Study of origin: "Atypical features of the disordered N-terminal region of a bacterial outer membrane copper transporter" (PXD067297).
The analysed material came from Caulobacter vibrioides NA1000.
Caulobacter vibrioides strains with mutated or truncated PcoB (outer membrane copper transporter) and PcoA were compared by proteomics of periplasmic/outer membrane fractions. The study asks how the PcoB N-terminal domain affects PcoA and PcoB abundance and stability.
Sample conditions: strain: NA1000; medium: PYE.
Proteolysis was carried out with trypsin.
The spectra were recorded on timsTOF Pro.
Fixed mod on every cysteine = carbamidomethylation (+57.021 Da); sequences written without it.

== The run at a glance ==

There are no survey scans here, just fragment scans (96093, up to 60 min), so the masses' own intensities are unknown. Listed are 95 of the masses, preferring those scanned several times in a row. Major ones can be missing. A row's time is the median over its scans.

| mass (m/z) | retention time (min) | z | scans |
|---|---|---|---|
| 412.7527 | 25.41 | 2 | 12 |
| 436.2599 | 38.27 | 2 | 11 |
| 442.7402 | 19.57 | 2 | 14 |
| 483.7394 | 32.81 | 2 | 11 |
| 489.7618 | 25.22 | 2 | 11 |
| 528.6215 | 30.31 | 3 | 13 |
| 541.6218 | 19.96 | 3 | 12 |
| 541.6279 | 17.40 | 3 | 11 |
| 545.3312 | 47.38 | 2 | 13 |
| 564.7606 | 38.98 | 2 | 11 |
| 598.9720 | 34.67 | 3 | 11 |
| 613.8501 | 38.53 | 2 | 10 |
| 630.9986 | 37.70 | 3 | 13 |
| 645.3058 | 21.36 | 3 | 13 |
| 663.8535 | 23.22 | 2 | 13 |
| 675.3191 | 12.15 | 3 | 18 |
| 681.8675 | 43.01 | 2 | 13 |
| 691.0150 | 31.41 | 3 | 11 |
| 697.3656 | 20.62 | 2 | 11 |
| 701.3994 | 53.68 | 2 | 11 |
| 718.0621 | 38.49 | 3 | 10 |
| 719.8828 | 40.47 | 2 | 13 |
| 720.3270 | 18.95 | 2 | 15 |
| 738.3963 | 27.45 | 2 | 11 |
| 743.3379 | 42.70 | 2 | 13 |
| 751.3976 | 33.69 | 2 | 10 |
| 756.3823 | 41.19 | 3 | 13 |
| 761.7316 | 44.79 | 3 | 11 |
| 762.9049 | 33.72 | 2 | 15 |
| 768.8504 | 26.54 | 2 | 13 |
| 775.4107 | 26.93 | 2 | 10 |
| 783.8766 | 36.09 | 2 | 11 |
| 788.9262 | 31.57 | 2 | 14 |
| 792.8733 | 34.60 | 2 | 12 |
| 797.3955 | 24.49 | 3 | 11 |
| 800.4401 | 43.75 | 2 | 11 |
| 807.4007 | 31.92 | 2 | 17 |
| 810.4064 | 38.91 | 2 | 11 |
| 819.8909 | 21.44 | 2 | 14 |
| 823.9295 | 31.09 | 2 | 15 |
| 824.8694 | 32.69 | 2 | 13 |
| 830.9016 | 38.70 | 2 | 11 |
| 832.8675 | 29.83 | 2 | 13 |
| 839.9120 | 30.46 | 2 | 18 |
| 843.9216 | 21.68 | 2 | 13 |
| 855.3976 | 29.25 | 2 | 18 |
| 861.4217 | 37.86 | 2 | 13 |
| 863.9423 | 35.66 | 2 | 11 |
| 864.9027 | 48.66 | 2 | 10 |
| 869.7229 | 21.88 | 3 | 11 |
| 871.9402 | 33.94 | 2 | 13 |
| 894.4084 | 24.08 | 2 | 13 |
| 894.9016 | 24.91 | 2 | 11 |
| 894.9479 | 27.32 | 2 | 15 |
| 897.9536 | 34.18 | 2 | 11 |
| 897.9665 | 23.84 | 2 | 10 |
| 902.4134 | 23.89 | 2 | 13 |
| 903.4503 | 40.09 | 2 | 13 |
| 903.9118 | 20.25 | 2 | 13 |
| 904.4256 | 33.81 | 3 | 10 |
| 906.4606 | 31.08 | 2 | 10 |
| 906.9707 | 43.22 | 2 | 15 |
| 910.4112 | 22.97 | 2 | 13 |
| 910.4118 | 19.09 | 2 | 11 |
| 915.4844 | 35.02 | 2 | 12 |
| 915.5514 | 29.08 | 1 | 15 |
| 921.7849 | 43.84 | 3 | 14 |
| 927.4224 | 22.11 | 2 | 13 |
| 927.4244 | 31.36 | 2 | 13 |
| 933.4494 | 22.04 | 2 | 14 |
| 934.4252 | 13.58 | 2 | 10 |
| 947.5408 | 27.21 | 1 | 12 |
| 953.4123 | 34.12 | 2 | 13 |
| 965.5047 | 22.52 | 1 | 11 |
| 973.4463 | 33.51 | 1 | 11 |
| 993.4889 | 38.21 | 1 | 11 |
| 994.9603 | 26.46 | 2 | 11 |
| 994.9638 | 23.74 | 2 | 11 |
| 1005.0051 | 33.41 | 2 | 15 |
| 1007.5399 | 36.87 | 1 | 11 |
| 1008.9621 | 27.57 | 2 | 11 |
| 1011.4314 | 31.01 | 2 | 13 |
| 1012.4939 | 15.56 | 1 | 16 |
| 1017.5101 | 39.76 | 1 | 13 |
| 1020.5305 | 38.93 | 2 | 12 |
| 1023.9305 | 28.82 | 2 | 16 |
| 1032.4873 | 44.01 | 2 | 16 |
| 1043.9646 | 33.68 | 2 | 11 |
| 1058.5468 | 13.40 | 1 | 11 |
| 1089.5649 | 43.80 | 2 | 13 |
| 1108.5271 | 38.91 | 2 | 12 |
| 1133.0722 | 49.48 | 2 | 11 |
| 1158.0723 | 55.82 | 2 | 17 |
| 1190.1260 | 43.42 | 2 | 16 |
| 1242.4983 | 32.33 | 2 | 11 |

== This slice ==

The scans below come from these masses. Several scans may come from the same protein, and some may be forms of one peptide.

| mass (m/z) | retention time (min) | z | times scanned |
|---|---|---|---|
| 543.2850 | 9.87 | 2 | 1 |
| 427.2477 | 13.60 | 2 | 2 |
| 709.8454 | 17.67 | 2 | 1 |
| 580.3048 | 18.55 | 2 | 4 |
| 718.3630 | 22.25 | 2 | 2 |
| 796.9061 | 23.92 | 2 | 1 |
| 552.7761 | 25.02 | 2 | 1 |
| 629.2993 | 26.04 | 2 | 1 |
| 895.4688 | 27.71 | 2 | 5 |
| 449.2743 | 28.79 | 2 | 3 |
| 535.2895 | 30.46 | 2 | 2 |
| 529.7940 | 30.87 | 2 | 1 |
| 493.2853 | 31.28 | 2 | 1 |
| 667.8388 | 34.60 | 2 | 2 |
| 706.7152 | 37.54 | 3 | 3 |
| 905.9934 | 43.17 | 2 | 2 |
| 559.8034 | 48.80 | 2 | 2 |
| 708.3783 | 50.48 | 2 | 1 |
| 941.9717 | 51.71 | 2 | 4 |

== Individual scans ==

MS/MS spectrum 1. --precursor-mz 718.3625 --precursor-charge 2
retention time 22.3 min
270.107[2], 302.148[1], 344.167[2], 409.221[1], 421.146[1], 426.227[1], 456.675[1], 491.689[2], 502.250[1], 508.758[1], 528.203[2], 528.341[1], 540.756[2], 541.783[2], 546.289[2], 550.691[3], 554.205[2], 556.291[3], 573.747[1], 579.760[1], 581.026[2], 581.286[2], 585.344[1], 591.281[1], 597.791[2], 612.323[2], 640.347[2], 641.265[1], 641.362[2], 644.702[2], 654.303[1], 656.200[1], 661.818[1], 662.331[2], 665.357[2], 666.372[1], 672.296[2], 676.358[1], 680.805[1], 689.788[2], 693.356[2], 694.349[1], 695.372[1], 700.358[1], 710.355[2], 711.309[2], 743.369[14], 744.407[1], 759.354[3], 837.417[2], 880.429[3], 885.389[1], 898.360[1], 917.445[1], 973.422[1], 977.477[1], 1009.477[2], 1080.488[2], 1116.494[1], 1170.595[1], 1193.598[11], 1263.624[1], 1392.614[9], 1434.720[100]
Fragment matches: 540.756 = y10(2+) | 556.291 = b5 | 661.818 = y12(2+) | 665.357 = a6 | 693.356 = b6 | 743.369 = y7 | 880.429 = y8 | 1009.477 = y9 | 1080.488 = y10 | 1193.598 = y11
Potential peptides:
- IEIAEHPADEVGR | 99%
Source protein: Localization factor PodJL (podJ, B8GXA0)

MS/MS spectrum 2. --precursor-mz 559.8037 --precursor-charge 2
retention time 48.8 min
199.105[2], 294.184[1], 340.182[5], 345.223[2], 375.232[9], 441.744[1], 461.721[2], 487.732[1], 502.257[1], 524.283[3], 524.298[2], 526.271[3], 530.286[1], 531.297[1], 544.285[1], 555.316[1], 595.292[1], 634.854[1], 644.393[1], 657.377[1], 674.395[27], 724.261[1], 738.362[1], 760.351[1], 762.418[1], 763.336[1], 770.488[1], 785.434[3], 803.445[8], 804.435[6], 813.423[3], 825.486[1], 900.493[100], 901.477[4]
Fragment matches: 375.232 = y3 | 441.744 = y7-18(2+) | 524.283 = y8(2+) | 544.285 = y4-17 | 657.377 = y5-17 | 674.395 = y5 | 785.434 = y6-18 | 803.445 = y6 | 900.493 = y7
Potential peptides:
- AFPELWSLR | 99%
Source protein: Tryptophan 2,3-dioxygenase (kynA, Q9A4E8)

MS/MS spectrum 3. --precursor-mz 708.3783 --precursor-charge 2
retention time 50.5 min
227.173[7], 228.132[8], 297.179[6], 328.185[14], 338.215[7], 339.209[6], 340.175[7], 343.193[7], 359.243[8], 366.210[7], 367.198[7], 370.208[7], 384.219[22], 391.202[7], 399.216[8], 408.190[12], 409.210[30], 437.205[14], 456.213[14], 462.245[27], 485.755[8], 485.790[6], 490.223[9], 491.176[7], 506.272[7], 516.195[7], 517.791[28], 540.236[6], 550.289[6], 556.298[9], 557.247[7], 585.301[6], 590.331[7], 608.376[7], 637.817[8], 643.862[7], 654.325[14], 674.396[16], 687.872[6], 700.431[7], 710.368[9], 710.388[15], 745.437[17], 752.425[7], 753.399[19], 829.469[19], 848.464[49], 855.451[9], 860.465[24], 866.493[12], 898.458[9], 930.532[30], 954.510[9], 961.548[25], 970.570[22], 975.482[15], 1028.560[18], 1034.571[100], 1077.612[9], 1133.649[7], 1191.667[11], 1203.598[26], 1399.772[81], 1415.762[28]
Fragment matches: 328.185 = b3 | 462.245 = y3 | 556.298 = b5 | 674.396 = y5 | 745.437 = y6 | 855.451 = b8 | 860.465 = y7 | 954.510 = b9 | 975.482 = y8 | 1203.598 = y10
Potential peptides:
- LVDLDDALVTWR | 99%
Source protein: Tryptophan 2,3-dioxygenase (kynA, Q9A4E8)

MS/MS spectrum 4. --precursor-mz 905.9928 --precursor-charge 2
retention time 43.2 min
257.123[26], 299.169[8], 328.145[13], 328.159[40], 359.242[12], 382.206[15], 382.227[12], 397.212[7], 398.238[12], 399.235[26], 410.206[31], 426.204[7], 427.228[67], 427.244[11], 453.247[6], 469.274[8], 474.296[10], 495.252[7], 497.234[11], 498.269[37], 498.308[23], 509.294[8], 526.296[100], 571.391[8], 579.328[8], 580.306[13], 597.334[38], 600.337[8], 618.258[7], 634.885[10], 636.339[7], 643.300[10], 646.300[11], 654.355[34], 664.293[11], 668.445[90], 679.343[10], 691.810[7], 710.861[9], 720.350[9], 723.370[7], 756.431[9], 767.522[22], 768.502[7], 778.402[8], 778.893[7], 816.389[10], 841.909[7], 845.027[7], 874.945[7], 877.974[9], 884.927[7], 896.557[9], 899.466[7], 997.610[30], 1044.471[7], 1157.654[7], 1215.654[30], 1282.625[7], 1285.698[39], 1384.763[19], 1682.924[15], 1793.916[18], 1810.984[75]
Fragment matches: 257.123 = b3 | 299.169 = int. QAV | 328.159 = b4 | 359.242 = y3 | 398.238 = int. QAVV | 399.235 = a5 | 410.206 = b5-17 | 427.228 = b5 | 526.296 = b6 | 571.391 = y5 | 579.328 = y10(2+) | 580.306 = b7-17 | 597.334 = b7 | 636.339 = b8-18 | 654.355 = b8 | 668.445 = y6 | 767.522 = y7 | 896.557 = y8 | 997.610 = y9 | 1044.471 = b11 | 1157.654 = y10 | 1285.698 = y12 | 1384.763 = y13 | 1682.924 = y16 | 1810.984 = precursor
Potential peptides:
- GAQAVVAGCTEVPLVLAR | 99%
Source protein: Aspartate racemase (CCNA_02113, A0A0H3C877)

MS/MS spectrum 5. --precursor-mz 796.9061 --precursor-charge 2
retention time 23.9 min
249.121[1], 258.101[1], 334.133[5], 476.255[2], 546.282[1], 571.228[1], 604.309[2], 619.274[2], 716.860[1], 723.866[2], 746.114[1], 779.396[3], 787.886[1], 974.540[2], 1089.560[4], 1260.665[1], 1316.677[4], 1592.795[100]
Fragment matches: 249.121 = a2 | 334.133 = b3 | 604.309 = y5 | 619.274 = b6 | 787.886 = precursor-18(2+) | 974.540 = y8 | 1089.560 = y9 | 1316.677 = y12 | 1592.795 = precursor
Potential peptides:
- FEGAVDELKTEQAR | 90%
Source protein: Localization factor PodJL (podJ, B8GXA0)

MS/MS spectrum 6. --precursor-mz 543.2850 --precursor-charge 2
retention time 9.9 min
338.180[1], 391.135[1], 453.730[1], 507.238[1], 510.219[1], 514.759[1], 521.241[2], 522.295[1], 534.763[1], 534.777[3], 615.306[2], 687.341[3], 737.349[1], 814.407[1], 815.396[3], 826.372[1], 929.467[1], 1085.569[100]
Fragment matches: 534.777 = precursor-17(2+) | 615.306 = b5 | 687.341 = y7 | 814.407 = b8 | 929.467 = y9 | 1085.569 = precursor
Potential peptides:
- RIESEAAGPR | 90%
Source protein: Localization factor PodJL (podJ, B8GXA0)

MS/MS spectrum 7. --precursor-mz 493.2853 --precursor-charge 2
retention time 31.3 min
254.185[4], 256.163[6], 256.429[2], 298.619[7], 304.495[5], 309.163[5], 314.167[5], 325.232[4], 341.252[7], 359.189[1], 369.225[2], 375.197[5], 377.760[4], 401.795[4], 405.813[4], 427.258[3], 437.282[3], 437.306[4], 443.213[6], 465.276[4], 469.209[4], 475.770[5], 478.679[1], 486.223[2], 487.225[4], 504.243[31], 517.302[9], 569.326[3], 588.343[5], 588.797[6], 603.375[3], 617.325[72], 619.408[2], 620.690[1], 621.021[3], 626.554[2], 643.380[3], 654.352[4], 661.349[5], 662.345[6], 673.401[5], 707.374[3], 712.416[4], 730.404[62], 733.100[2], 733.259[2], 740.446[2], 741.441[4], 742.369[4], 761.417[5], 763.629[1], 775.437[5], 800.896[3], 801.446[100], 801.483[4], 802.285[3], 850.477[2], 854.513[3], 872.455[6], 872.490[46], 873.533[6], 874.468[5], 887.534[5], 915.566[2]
Fragment matches: 256.163 = b3 | 309.163 = y5(2+) | 375.197 = y3 | 427.258 = int. ALLE | 443.213 = int. LEAE | 486.223 = y4-18 | 504.243 = y4 | 617.325 = y5 | 730.404 = y6 | 801.446 = y7 | 872.490 = y8
Potential peptides:
- LAALLEAER | 99%
Source protein: Deacetylase (CCNA_03763, A0A0H3CD28)

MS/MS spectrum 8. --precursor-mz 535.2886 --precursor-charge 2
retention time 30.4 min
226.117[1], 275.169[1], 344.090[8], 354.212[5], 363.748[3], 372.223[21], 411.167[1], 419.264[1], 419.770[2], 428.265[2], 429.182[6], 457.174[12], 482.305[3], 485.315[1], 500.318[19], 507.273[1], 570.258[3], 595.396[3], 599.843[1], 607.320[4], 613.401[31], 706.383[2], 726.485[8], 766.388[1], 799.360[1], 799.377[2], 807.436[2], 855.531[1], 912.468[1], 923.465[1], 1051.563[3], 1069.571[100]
Fragment matches: nothing assigned
Potential peptides: no peptide assigned

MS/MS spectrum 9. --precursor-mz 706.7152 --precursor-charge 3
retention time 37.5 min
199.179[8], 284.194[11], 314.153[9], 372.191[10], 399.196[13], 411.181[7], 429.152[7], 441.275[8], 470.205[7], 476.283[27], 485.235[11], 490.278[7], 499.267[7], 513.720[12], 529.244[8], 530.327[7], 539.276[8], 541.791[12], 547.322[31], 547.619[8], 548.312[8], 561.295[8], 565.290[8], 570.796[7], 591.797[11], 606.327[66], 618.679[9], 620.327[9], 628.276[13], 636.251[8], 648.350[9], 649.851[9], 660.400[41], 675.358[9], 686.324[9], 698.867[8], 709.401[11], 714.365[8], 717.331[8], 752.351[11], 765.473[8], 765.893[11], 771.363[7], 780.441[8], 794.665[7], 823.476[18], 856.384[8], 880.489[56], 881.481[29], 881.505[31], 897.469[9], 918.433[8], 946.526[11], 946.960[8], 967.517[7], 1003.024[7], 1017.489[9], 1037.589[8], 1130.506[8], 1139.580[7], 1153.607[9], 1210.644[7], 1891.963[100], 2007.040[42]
Fragment matches: 199.179 = a2 | 284.194 = b3 | 476.283 = y4 | 490.278 = y9(2+) | 541.791 = b12(2+) | 547.322 = y5 | 561.295 = b13-18(2+) | 648.350 = b15(2+) | 660.400 = y6 | 823.476 = y7 | 880.489 = y8 | 967.517 = b11 | 1003.024 = y21(2+) | 1139.580 = b13 | 1891.963 = y20
Potential peptides:
- IIGGRPGTGGTDGVGYLASTLR | 99%
Source protein: Tryptophan 2,3-dioxygenase (kynA, Q9A4E8)

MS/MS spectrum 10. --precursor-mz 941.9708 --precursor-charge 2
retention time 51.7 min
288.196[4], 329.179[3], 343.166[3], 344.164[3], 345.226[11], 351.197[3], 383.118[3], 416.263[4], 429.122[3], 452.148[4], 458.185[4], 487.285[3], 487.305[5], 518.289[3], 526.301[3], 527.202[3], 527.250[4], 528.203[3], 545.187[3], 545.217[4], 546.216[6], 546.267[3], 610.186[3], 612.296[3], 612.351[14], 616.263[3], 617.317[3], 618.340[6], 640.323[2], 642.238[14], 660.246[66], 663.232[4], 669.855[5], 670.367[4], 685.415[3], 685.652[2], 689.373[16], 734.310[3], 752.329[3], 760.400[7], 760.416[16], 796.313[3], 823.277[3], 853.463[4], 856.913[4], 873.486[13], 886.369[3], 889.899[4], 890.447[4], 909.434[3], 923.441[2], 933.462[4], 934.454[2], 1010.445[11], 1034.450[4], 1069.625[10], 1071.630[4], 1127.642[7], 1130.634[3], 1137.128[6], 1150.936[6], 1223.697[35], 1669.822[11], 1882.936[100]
Fragment matches: 343.166 = b3 | 345.226 = y3 | 416.263 = y4 | 458.185 = b4 | 487.305 = y5 | 527.202 = b5-18 | 528.203 = b5-17 | 545.217 = b5 | 612.351 = y13(2+) | 618.340 = y6 | 642.238 = b6-18 | 660.246 = b6 | 669.855 = y14(2+) | 689.373 = y7 | 760.416 = y8 | 796.313 = b8-18 | 873.486 = y9 | 933.462 = precursor-17(2+) | 1010.445 = b10 | 1069.625 = y11 | 1223.697 = y13 | 1669.822 = y17 | 1882.936 = precursor
Potential peptides:
- NVEDSDPGPVLAAMAAGLR | 99%
Source protein: Aspartate racemase (CCNA_02113, A0A0H3C877)

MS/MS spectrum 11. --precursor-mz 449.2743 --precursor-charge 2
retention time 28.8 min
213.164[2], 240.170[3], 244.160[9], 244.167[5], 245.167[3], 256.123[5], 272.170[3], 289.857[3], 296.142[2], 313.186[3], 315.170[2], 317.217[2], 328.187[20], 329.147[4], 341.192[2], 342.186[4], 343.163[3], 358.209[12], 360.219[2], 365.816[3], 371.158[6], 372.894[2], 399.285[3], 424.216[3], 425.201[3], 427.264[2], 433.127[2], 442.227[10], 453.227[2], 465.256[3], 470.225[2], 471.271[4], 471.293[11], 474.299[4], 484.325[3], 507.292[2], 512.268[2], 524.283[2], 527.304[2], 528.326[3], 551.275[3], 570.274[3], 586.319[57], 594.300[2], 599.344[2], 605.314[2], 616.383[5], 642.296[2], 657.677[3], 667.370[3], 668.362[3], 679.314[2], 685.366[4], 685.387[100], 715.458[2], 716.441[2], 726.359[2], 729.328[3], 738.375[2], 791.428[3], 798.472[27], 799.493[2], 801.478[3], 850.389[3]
Fragment matches: 244.167 = y2 | 328.187 = int. LVD | 343.163 = int. DIN | 358.209 = y3 | 442.227 = int. VDIN | 471.293 = y4 | 586.319 = y5 | 668.362 = y6-17 | 685.387 = y6 | 798.472 = y7
Potential peptides:
- VLVDINPK | 99%
Source protein: Aspartate racemase (CCNA_02113, A0A0H3C877)

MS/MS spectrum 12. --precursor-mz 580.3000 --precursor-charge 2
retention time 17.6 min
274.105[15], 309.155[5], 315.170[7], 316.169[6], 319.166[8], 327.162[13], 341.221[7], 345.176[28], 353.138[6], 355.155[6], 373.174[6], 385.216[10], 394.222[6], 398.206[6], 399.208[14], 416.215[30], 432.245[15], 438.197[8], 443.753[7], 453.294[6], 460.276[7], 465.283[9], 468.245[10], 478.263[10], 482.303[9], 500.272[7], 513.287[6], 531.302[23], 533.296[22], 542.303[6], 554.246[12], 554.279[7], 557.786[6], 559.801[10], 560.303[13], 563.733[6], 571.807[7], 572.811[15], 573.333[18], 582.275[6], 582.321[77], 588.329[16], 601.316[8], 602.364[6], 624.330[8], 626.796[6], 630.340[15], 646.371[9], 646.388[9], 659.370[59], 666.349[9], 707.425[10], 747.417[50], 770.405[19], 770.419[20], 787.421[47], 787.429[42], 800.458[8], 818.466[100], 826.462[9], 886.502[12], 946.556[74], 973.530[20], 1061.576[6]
Fragment matches: 274.105 = b3 | 345.176 = a4 | 355.155 = b4-18 | 373.174 = b4 | 385.216 = y7-18(2+) | 394.222 = y7(2+) | 443.753 = y8(2+) | 460.276 = y4 | 478.263 = y9-18(2+) | 554.246 = b6-18 | 588.329 = y5 | 659.370 = y6 | 770.405 = y7-17 | 787.429 = y7 | 886.502 = y8 | 973.530 = y9
Potential peptides:
- ADSVQAQALEK | 99%
Source protein: Localization factor PodJL (podJ, B8GXA0)

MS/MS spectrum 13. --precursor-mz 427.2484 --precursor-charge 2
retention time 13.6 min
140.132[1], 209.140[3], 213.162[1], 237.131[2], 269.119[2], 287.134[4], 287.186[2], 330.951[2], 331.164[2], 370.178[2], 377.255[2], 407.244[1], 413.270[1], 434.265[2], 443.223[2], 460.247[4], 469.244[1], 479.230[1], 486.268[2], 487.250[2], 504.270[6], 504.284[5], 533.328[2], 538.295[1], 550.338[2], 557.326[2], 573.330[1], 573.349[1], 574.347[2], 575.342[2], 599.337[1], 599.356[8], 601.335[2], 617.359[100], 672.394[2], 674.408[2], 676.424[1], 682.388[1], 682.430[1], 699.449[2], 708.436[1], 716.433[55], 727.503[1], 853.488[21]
Fragment matches: 209.140 = a2 | 213.162 = int. VL | 237.131 = b2 | 287.134 = y2-17 | 486.268 = y4-18 | 487.250 = y4-17 | 504.284 = y4 | 550.338 = b5 | 599.356 = y5-18 | 617.359 = y5 | 716.433 = y6 | 853.488 = precursor
Potential peptides:
- HVLTVER | 99%
Source protein: Tryptophan 2,3-dioxygenase (kynA, Q9A4E8)

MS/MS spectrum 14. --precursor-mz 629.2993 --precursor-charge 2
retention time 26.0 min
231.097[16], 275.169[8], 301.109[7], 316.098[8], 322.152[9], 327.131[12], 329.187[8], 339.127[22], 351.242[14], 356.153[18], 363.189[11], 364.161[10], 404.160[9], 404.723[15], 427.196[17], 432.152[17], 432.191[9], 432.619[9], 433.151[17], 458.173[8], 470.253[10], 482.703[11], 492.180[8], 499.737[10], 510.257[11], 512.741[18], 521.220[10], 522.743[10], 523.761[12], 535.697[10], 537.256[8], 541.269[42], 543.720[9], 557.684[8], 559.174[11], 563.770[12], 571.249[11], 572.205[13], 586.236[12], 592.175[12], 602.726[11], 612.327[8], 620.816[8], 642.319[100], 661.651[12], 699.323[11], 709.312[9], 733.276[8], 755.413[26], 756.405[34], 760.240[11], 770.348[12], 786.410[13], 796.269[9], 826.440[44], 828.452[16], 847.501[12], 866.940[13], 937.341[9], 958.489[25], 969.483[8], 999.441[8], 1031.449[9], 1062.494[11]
Fragment matches: 301.109 = b4 | 329.187 = y3 | 404.160 = a5 | 404.723 = y8-18(2+) | 427.196 = y4-17 | 432.152 = b5 | 541.269 = y5 | 642.319 = y6 | 699.323 = b8-18 | 755.413 = y7 | 826.440 = y8
Potential peptides:
- DGGAMAITPDGPR | 99%
Source protein: Lysophospholipid acyltransferase (CCNA_00306, A0A0H3C491)

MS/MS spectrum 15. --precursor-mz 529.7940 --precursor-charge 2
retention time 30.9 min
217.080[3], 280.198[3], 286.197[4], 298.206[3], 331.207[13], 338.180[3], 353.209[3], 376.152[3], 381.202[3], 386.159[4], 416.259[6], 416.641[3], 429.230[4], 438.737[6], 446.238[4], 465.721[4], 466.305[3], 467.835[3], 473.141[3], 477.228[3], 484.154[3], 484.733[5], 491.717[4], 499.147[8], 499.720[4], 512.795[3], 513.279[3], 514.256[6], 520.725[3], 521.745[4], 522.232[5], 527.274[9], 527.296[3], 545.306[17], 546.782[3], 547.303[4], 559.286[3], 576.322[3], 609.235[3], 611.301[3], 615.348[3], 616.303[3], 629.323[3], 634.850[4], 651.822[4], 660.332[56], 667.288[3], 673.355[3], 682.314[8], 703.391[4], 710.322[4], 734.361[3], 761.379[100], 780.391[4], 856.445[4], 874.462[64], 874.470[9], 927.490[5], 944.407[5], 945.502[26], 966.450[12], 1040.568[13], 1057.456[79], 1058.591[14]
Fragment matches: 217.080 = int. TD | 416.259 = y4 | 527.296 = y5-18 | 545.306 = y5 | 660.332 = y6 | 761.379 = y7 | 856.445 = y8-18 | 874.462 = y8 | 927.490 = y9-18 | 945.502 = y9 | 1058.591 = precursor
Potential peptides:
- LALTDEGLAR | 99%
Source protein: Deacetylase (CCNA_03763, A0A0H3CD28)

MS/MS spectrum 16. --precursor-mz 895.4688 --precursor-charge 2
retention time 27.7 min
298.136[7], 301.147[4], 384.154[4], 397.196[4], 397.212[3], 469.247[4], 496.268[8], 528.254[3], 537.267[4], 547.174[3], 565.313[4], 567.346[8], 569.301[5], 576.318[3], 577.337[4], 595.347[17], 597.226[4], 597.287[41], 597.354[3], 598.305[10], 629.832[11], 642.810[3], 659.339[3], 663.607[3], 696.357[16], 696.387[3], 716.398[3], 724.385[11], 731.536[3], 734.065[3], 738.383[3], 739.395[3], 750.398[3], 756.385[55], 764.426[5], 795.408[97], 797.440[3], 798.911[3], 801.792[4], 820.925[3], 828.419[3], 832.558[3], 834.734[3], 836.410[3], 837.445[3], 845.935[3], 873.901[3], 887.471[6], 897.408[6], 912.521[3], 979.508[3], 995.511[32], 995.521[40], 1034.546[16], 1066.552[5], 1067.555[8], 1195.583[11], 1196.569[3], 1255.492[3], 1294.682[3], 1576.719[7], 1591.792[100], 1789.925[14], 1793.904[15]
Fragment matches: 496.268 = b5 | 567.346 = a6 | 577.337 = b6-18 | 595.347 = b6 | 597.287 = int. PAEVEA | 598.305 = y12(2+) | 659.339 = y6 | 696.387 = a7 | 724.385 = b7 | 738.383 = y7-18 | 756.385 = y7 | 845.935 = y17(2+) | 995.511 = y10 | 1034.546 = b11 | 1066.552 = y11 | 1195.583 = y12 | 1294.682 = y13 | 1591.792 = y16 | 1789.925 = precursor
Potential peptides:
- VVPAEVEAPAAPPTNEAK | 90%
Source protein: Localization factor PodJL (podJ, B8GXA0)

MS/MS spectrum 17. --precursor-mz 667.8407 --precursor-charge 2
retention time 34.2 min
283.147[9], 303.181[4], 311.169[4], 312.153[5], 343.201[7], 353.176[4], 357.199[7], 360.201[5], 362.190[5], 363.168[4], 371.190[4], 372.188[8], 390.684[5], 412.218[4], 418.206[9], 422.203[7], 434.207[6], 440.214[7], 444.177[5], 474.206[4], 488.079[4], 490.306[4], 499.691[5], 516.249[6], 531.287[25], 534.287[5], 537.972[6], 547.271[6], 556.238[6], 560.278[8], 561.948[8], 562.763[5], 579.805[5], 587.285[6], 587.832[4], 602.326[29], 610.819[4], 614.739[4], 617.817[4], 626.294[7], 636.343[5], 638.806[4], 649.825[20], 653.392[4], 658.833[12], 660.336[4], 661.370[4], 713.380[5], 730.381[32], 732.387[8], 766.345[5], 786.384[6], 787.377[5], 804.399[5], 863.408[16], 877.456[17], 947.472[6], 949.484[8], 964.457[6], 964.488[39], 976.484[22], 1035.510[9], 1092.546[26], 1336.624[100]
Fragment matches: 303.181 = y2 | 343.201 = a4 | 353.176 = b4-18 | 363.168 = int. SFQ | 371.190 = b4 | 418.206 = y3 | 434.207 = int. ASFQ | 440.214 = b5-18 | 531.287 = y4 | 587.285 = b6-18 | 602.326 = y5 | 658.833 = precursor-18(2+) | 730.381 = y6 | 786.384 = b8-18 | 787.377 = b8-17 | 804.399 = b8 | 877.456 = y7 | 947.472 = y8-17 | 964.488 = y8 | 1035.510 = y9 | 1092.546 = y10
Potential peptides:
- ELGASFQALDQR | 99%
Source protein: Localization factor PodJL (podJ, B8GXA0)

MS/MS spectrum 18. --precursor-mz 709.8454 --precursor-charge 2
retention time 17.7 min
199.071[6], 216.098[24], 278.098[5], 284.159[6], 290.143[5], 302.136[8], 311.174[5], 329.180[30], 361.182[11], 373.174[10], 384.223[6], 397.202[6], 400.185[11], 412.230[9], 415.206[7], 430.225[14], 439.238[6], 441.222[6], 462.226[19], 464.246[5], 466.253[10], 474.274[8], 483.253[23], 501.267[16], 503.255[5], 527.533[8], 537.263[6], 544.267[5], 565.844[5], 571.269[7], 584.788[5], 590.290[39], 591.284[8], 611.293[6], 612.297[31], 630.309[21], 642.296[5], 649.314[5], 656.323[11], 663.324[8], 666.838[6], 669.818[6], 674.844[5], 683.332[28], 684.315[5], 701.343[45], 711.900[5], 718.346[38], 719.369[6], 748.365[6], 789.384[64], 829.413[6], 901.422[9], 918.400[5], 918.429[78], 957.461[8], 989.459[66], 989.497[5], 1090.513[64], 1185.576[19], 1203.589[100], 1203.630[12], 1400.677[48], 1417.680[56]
Fragment matches: 199.071 = b2-17 | 216.098 = b2 | 290.143 = y2 | 302.136 = int. TAE | 311.174 = b3-18 | 329.180 = b3 | 361.182 = y3 | 430.225 = b4 | 462.226 = y4 | 483.253 = b5-18 | 501.267 = b5 | 590.290 = y5 | 612.297 = b6-18 | 630.309 = b6 | 683.332 = b7-18 | 684.315 = b7-17 | 701.343 = b7 | 718.346 = y6 | 789.384 = y7 | 829.413 = b8 | 918.429 = y8 | 957.461 = b9 | 989.459 = y9 | 1090.513 = y10 | 1185.576 = y11-18 | 1203.589 = y11
Potential peptides:
- SQLTAEAQQTADR | 99%
Source protein: Localization factor PodJL (podJ, B8GXA0)

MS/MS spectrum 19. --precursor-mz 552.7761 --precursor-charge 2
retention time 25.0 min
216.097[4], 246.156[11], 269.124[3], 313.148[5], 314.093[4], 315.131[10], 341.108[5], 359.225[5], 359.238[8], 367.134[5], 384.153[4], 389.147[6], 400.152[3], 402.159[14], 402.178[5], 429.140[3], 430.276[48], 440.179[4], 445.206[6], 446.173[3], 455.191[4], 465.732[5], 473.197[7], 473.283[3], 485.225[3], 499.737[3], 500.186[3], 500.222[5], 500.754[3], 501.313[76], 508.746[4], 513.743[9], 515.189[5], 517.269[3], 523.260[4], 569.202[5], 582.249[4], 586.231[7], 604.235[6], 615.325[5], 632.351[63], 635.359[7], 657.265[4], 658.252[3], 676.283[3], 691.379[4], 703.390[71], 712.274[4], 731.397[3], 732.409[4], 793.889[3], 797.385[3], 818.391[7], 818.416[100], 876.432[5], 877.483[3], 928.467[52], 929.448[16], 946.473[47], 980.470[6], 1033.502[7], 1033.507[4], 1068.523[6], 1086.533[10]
Fragment matches: 216.097 = int. SQ | 246.156 = y2 | 269.124 = b3-18 | 315.131 = int. QDA | 359.238 = y3 | 384.153 = b4-18 | 389.147 = int. DAMA | 402.159 = b4 | 430.276 = y4 | 455.191 = b5-18 | 473.197 = b5 | 501.313 = y5 | 508.746 = y10-17(2+) | 586.231 = b6-18 | 604.235 = b6 | 615.325 = y6-17 | 632.351 = y6 | 657.265 = b7-18 | 658.252 = b7-17 | 703.390 = y7 | 818.416 = y8 | 928.467 = y9-18 | 929.448 = y9-17 | 946.473 = y9 | 1033.507 = y10
Potential peptides:
- ASQDAMAALAR | 99%
Source protein: Aspartate racemase (CCNA_02113, A0A0H3C877)

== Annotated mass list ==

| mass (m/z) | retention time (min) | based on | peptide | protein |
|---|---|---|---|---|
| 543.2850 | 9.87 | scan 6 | RIESEAAGPR | podJ |
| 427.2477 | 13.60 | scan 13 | HVLTVER | kynA |
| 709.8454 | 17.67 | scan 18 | SQLTAEAQQTADR | podJ |
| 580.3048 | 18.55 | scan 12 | ADSVQAQALEK | podJ |
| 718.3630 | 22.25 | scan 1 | IEIAEHPADEVGR | podJ |
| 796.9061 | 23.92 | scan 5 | FEGAVDELKTEQAR | podJ |
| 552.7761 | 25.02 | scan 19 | ASQDAMAALAR | Aspartate racemase (A0A0H3C877) |
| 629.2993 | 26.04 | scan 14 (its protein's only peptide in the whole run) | DGGAMAITPDGPR | Lysophospholipid acyltransferase (A0A0H3C491) (rests on one peptide) |
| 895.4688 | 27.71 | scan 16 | VVPAEVEAPAAPPTNEAK | podJ |
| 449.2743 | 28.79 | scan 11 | VLVDINPK | Aspartate racemase (A0A0H3C877) |
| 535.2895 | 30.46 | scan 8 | not assigned | - |
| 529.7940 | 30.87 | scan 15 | LALTDEGLAR | Deacetylase (A0A0H3CD28) |
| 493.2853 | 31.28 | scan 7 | LAALLEAER | Deacetylase (A0A0H3CD28) |
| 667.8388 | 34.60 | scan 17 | ELGASFQALDQR | podJ |
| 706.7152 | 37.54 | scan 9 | IIGGRPGTGGTDGVGYLASTLR | kynA |
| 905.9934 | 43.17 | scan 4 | GAQAVVAGCTEVPLVLAR | Aspartate racemase (A0A0H3C877) |
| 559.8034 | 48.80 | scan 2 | AFPELWSLR | kynA |
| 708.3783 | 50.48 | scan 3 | LVDLDDALVTWR | kynA |
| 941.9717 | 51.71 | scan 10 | NVEDSDPGPVLAAMAAGLR | Aspartate racemase (A0A0H3C877) |

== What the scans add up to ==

- Scans 1, 5, 6, 12, 16, 17 and 18: 7 peptides of Localization factor PodJL (podJ, B8GXA0). These scans cover residues 73-85, 136-149, 156-165, 238-249, 371-381, 710-727 and 877-889 of its 974 residues.
- Scans 2, 3, 9 and 13: 4 peptides of Tryptophan 2,3-dioxygenase (kynA, Q9A4E8). These scans cover residues 207-218, 221-249 and 252-260 of its 263 residues.
- Scans 4, 10, 11 and 19: 4 peptides of Aspartate racemase (CCNA_02113, A0A0H3C877). These scans cover residues 38-45, 50-68, 164-174 and 180-197 of its 222 residues.
- Scans 7 and 15: 2 peptides of Deacetylase (CCNA_03763, A0A0H3CD28). These scans cover residues 31-39 and 247-256 of its 304 residues.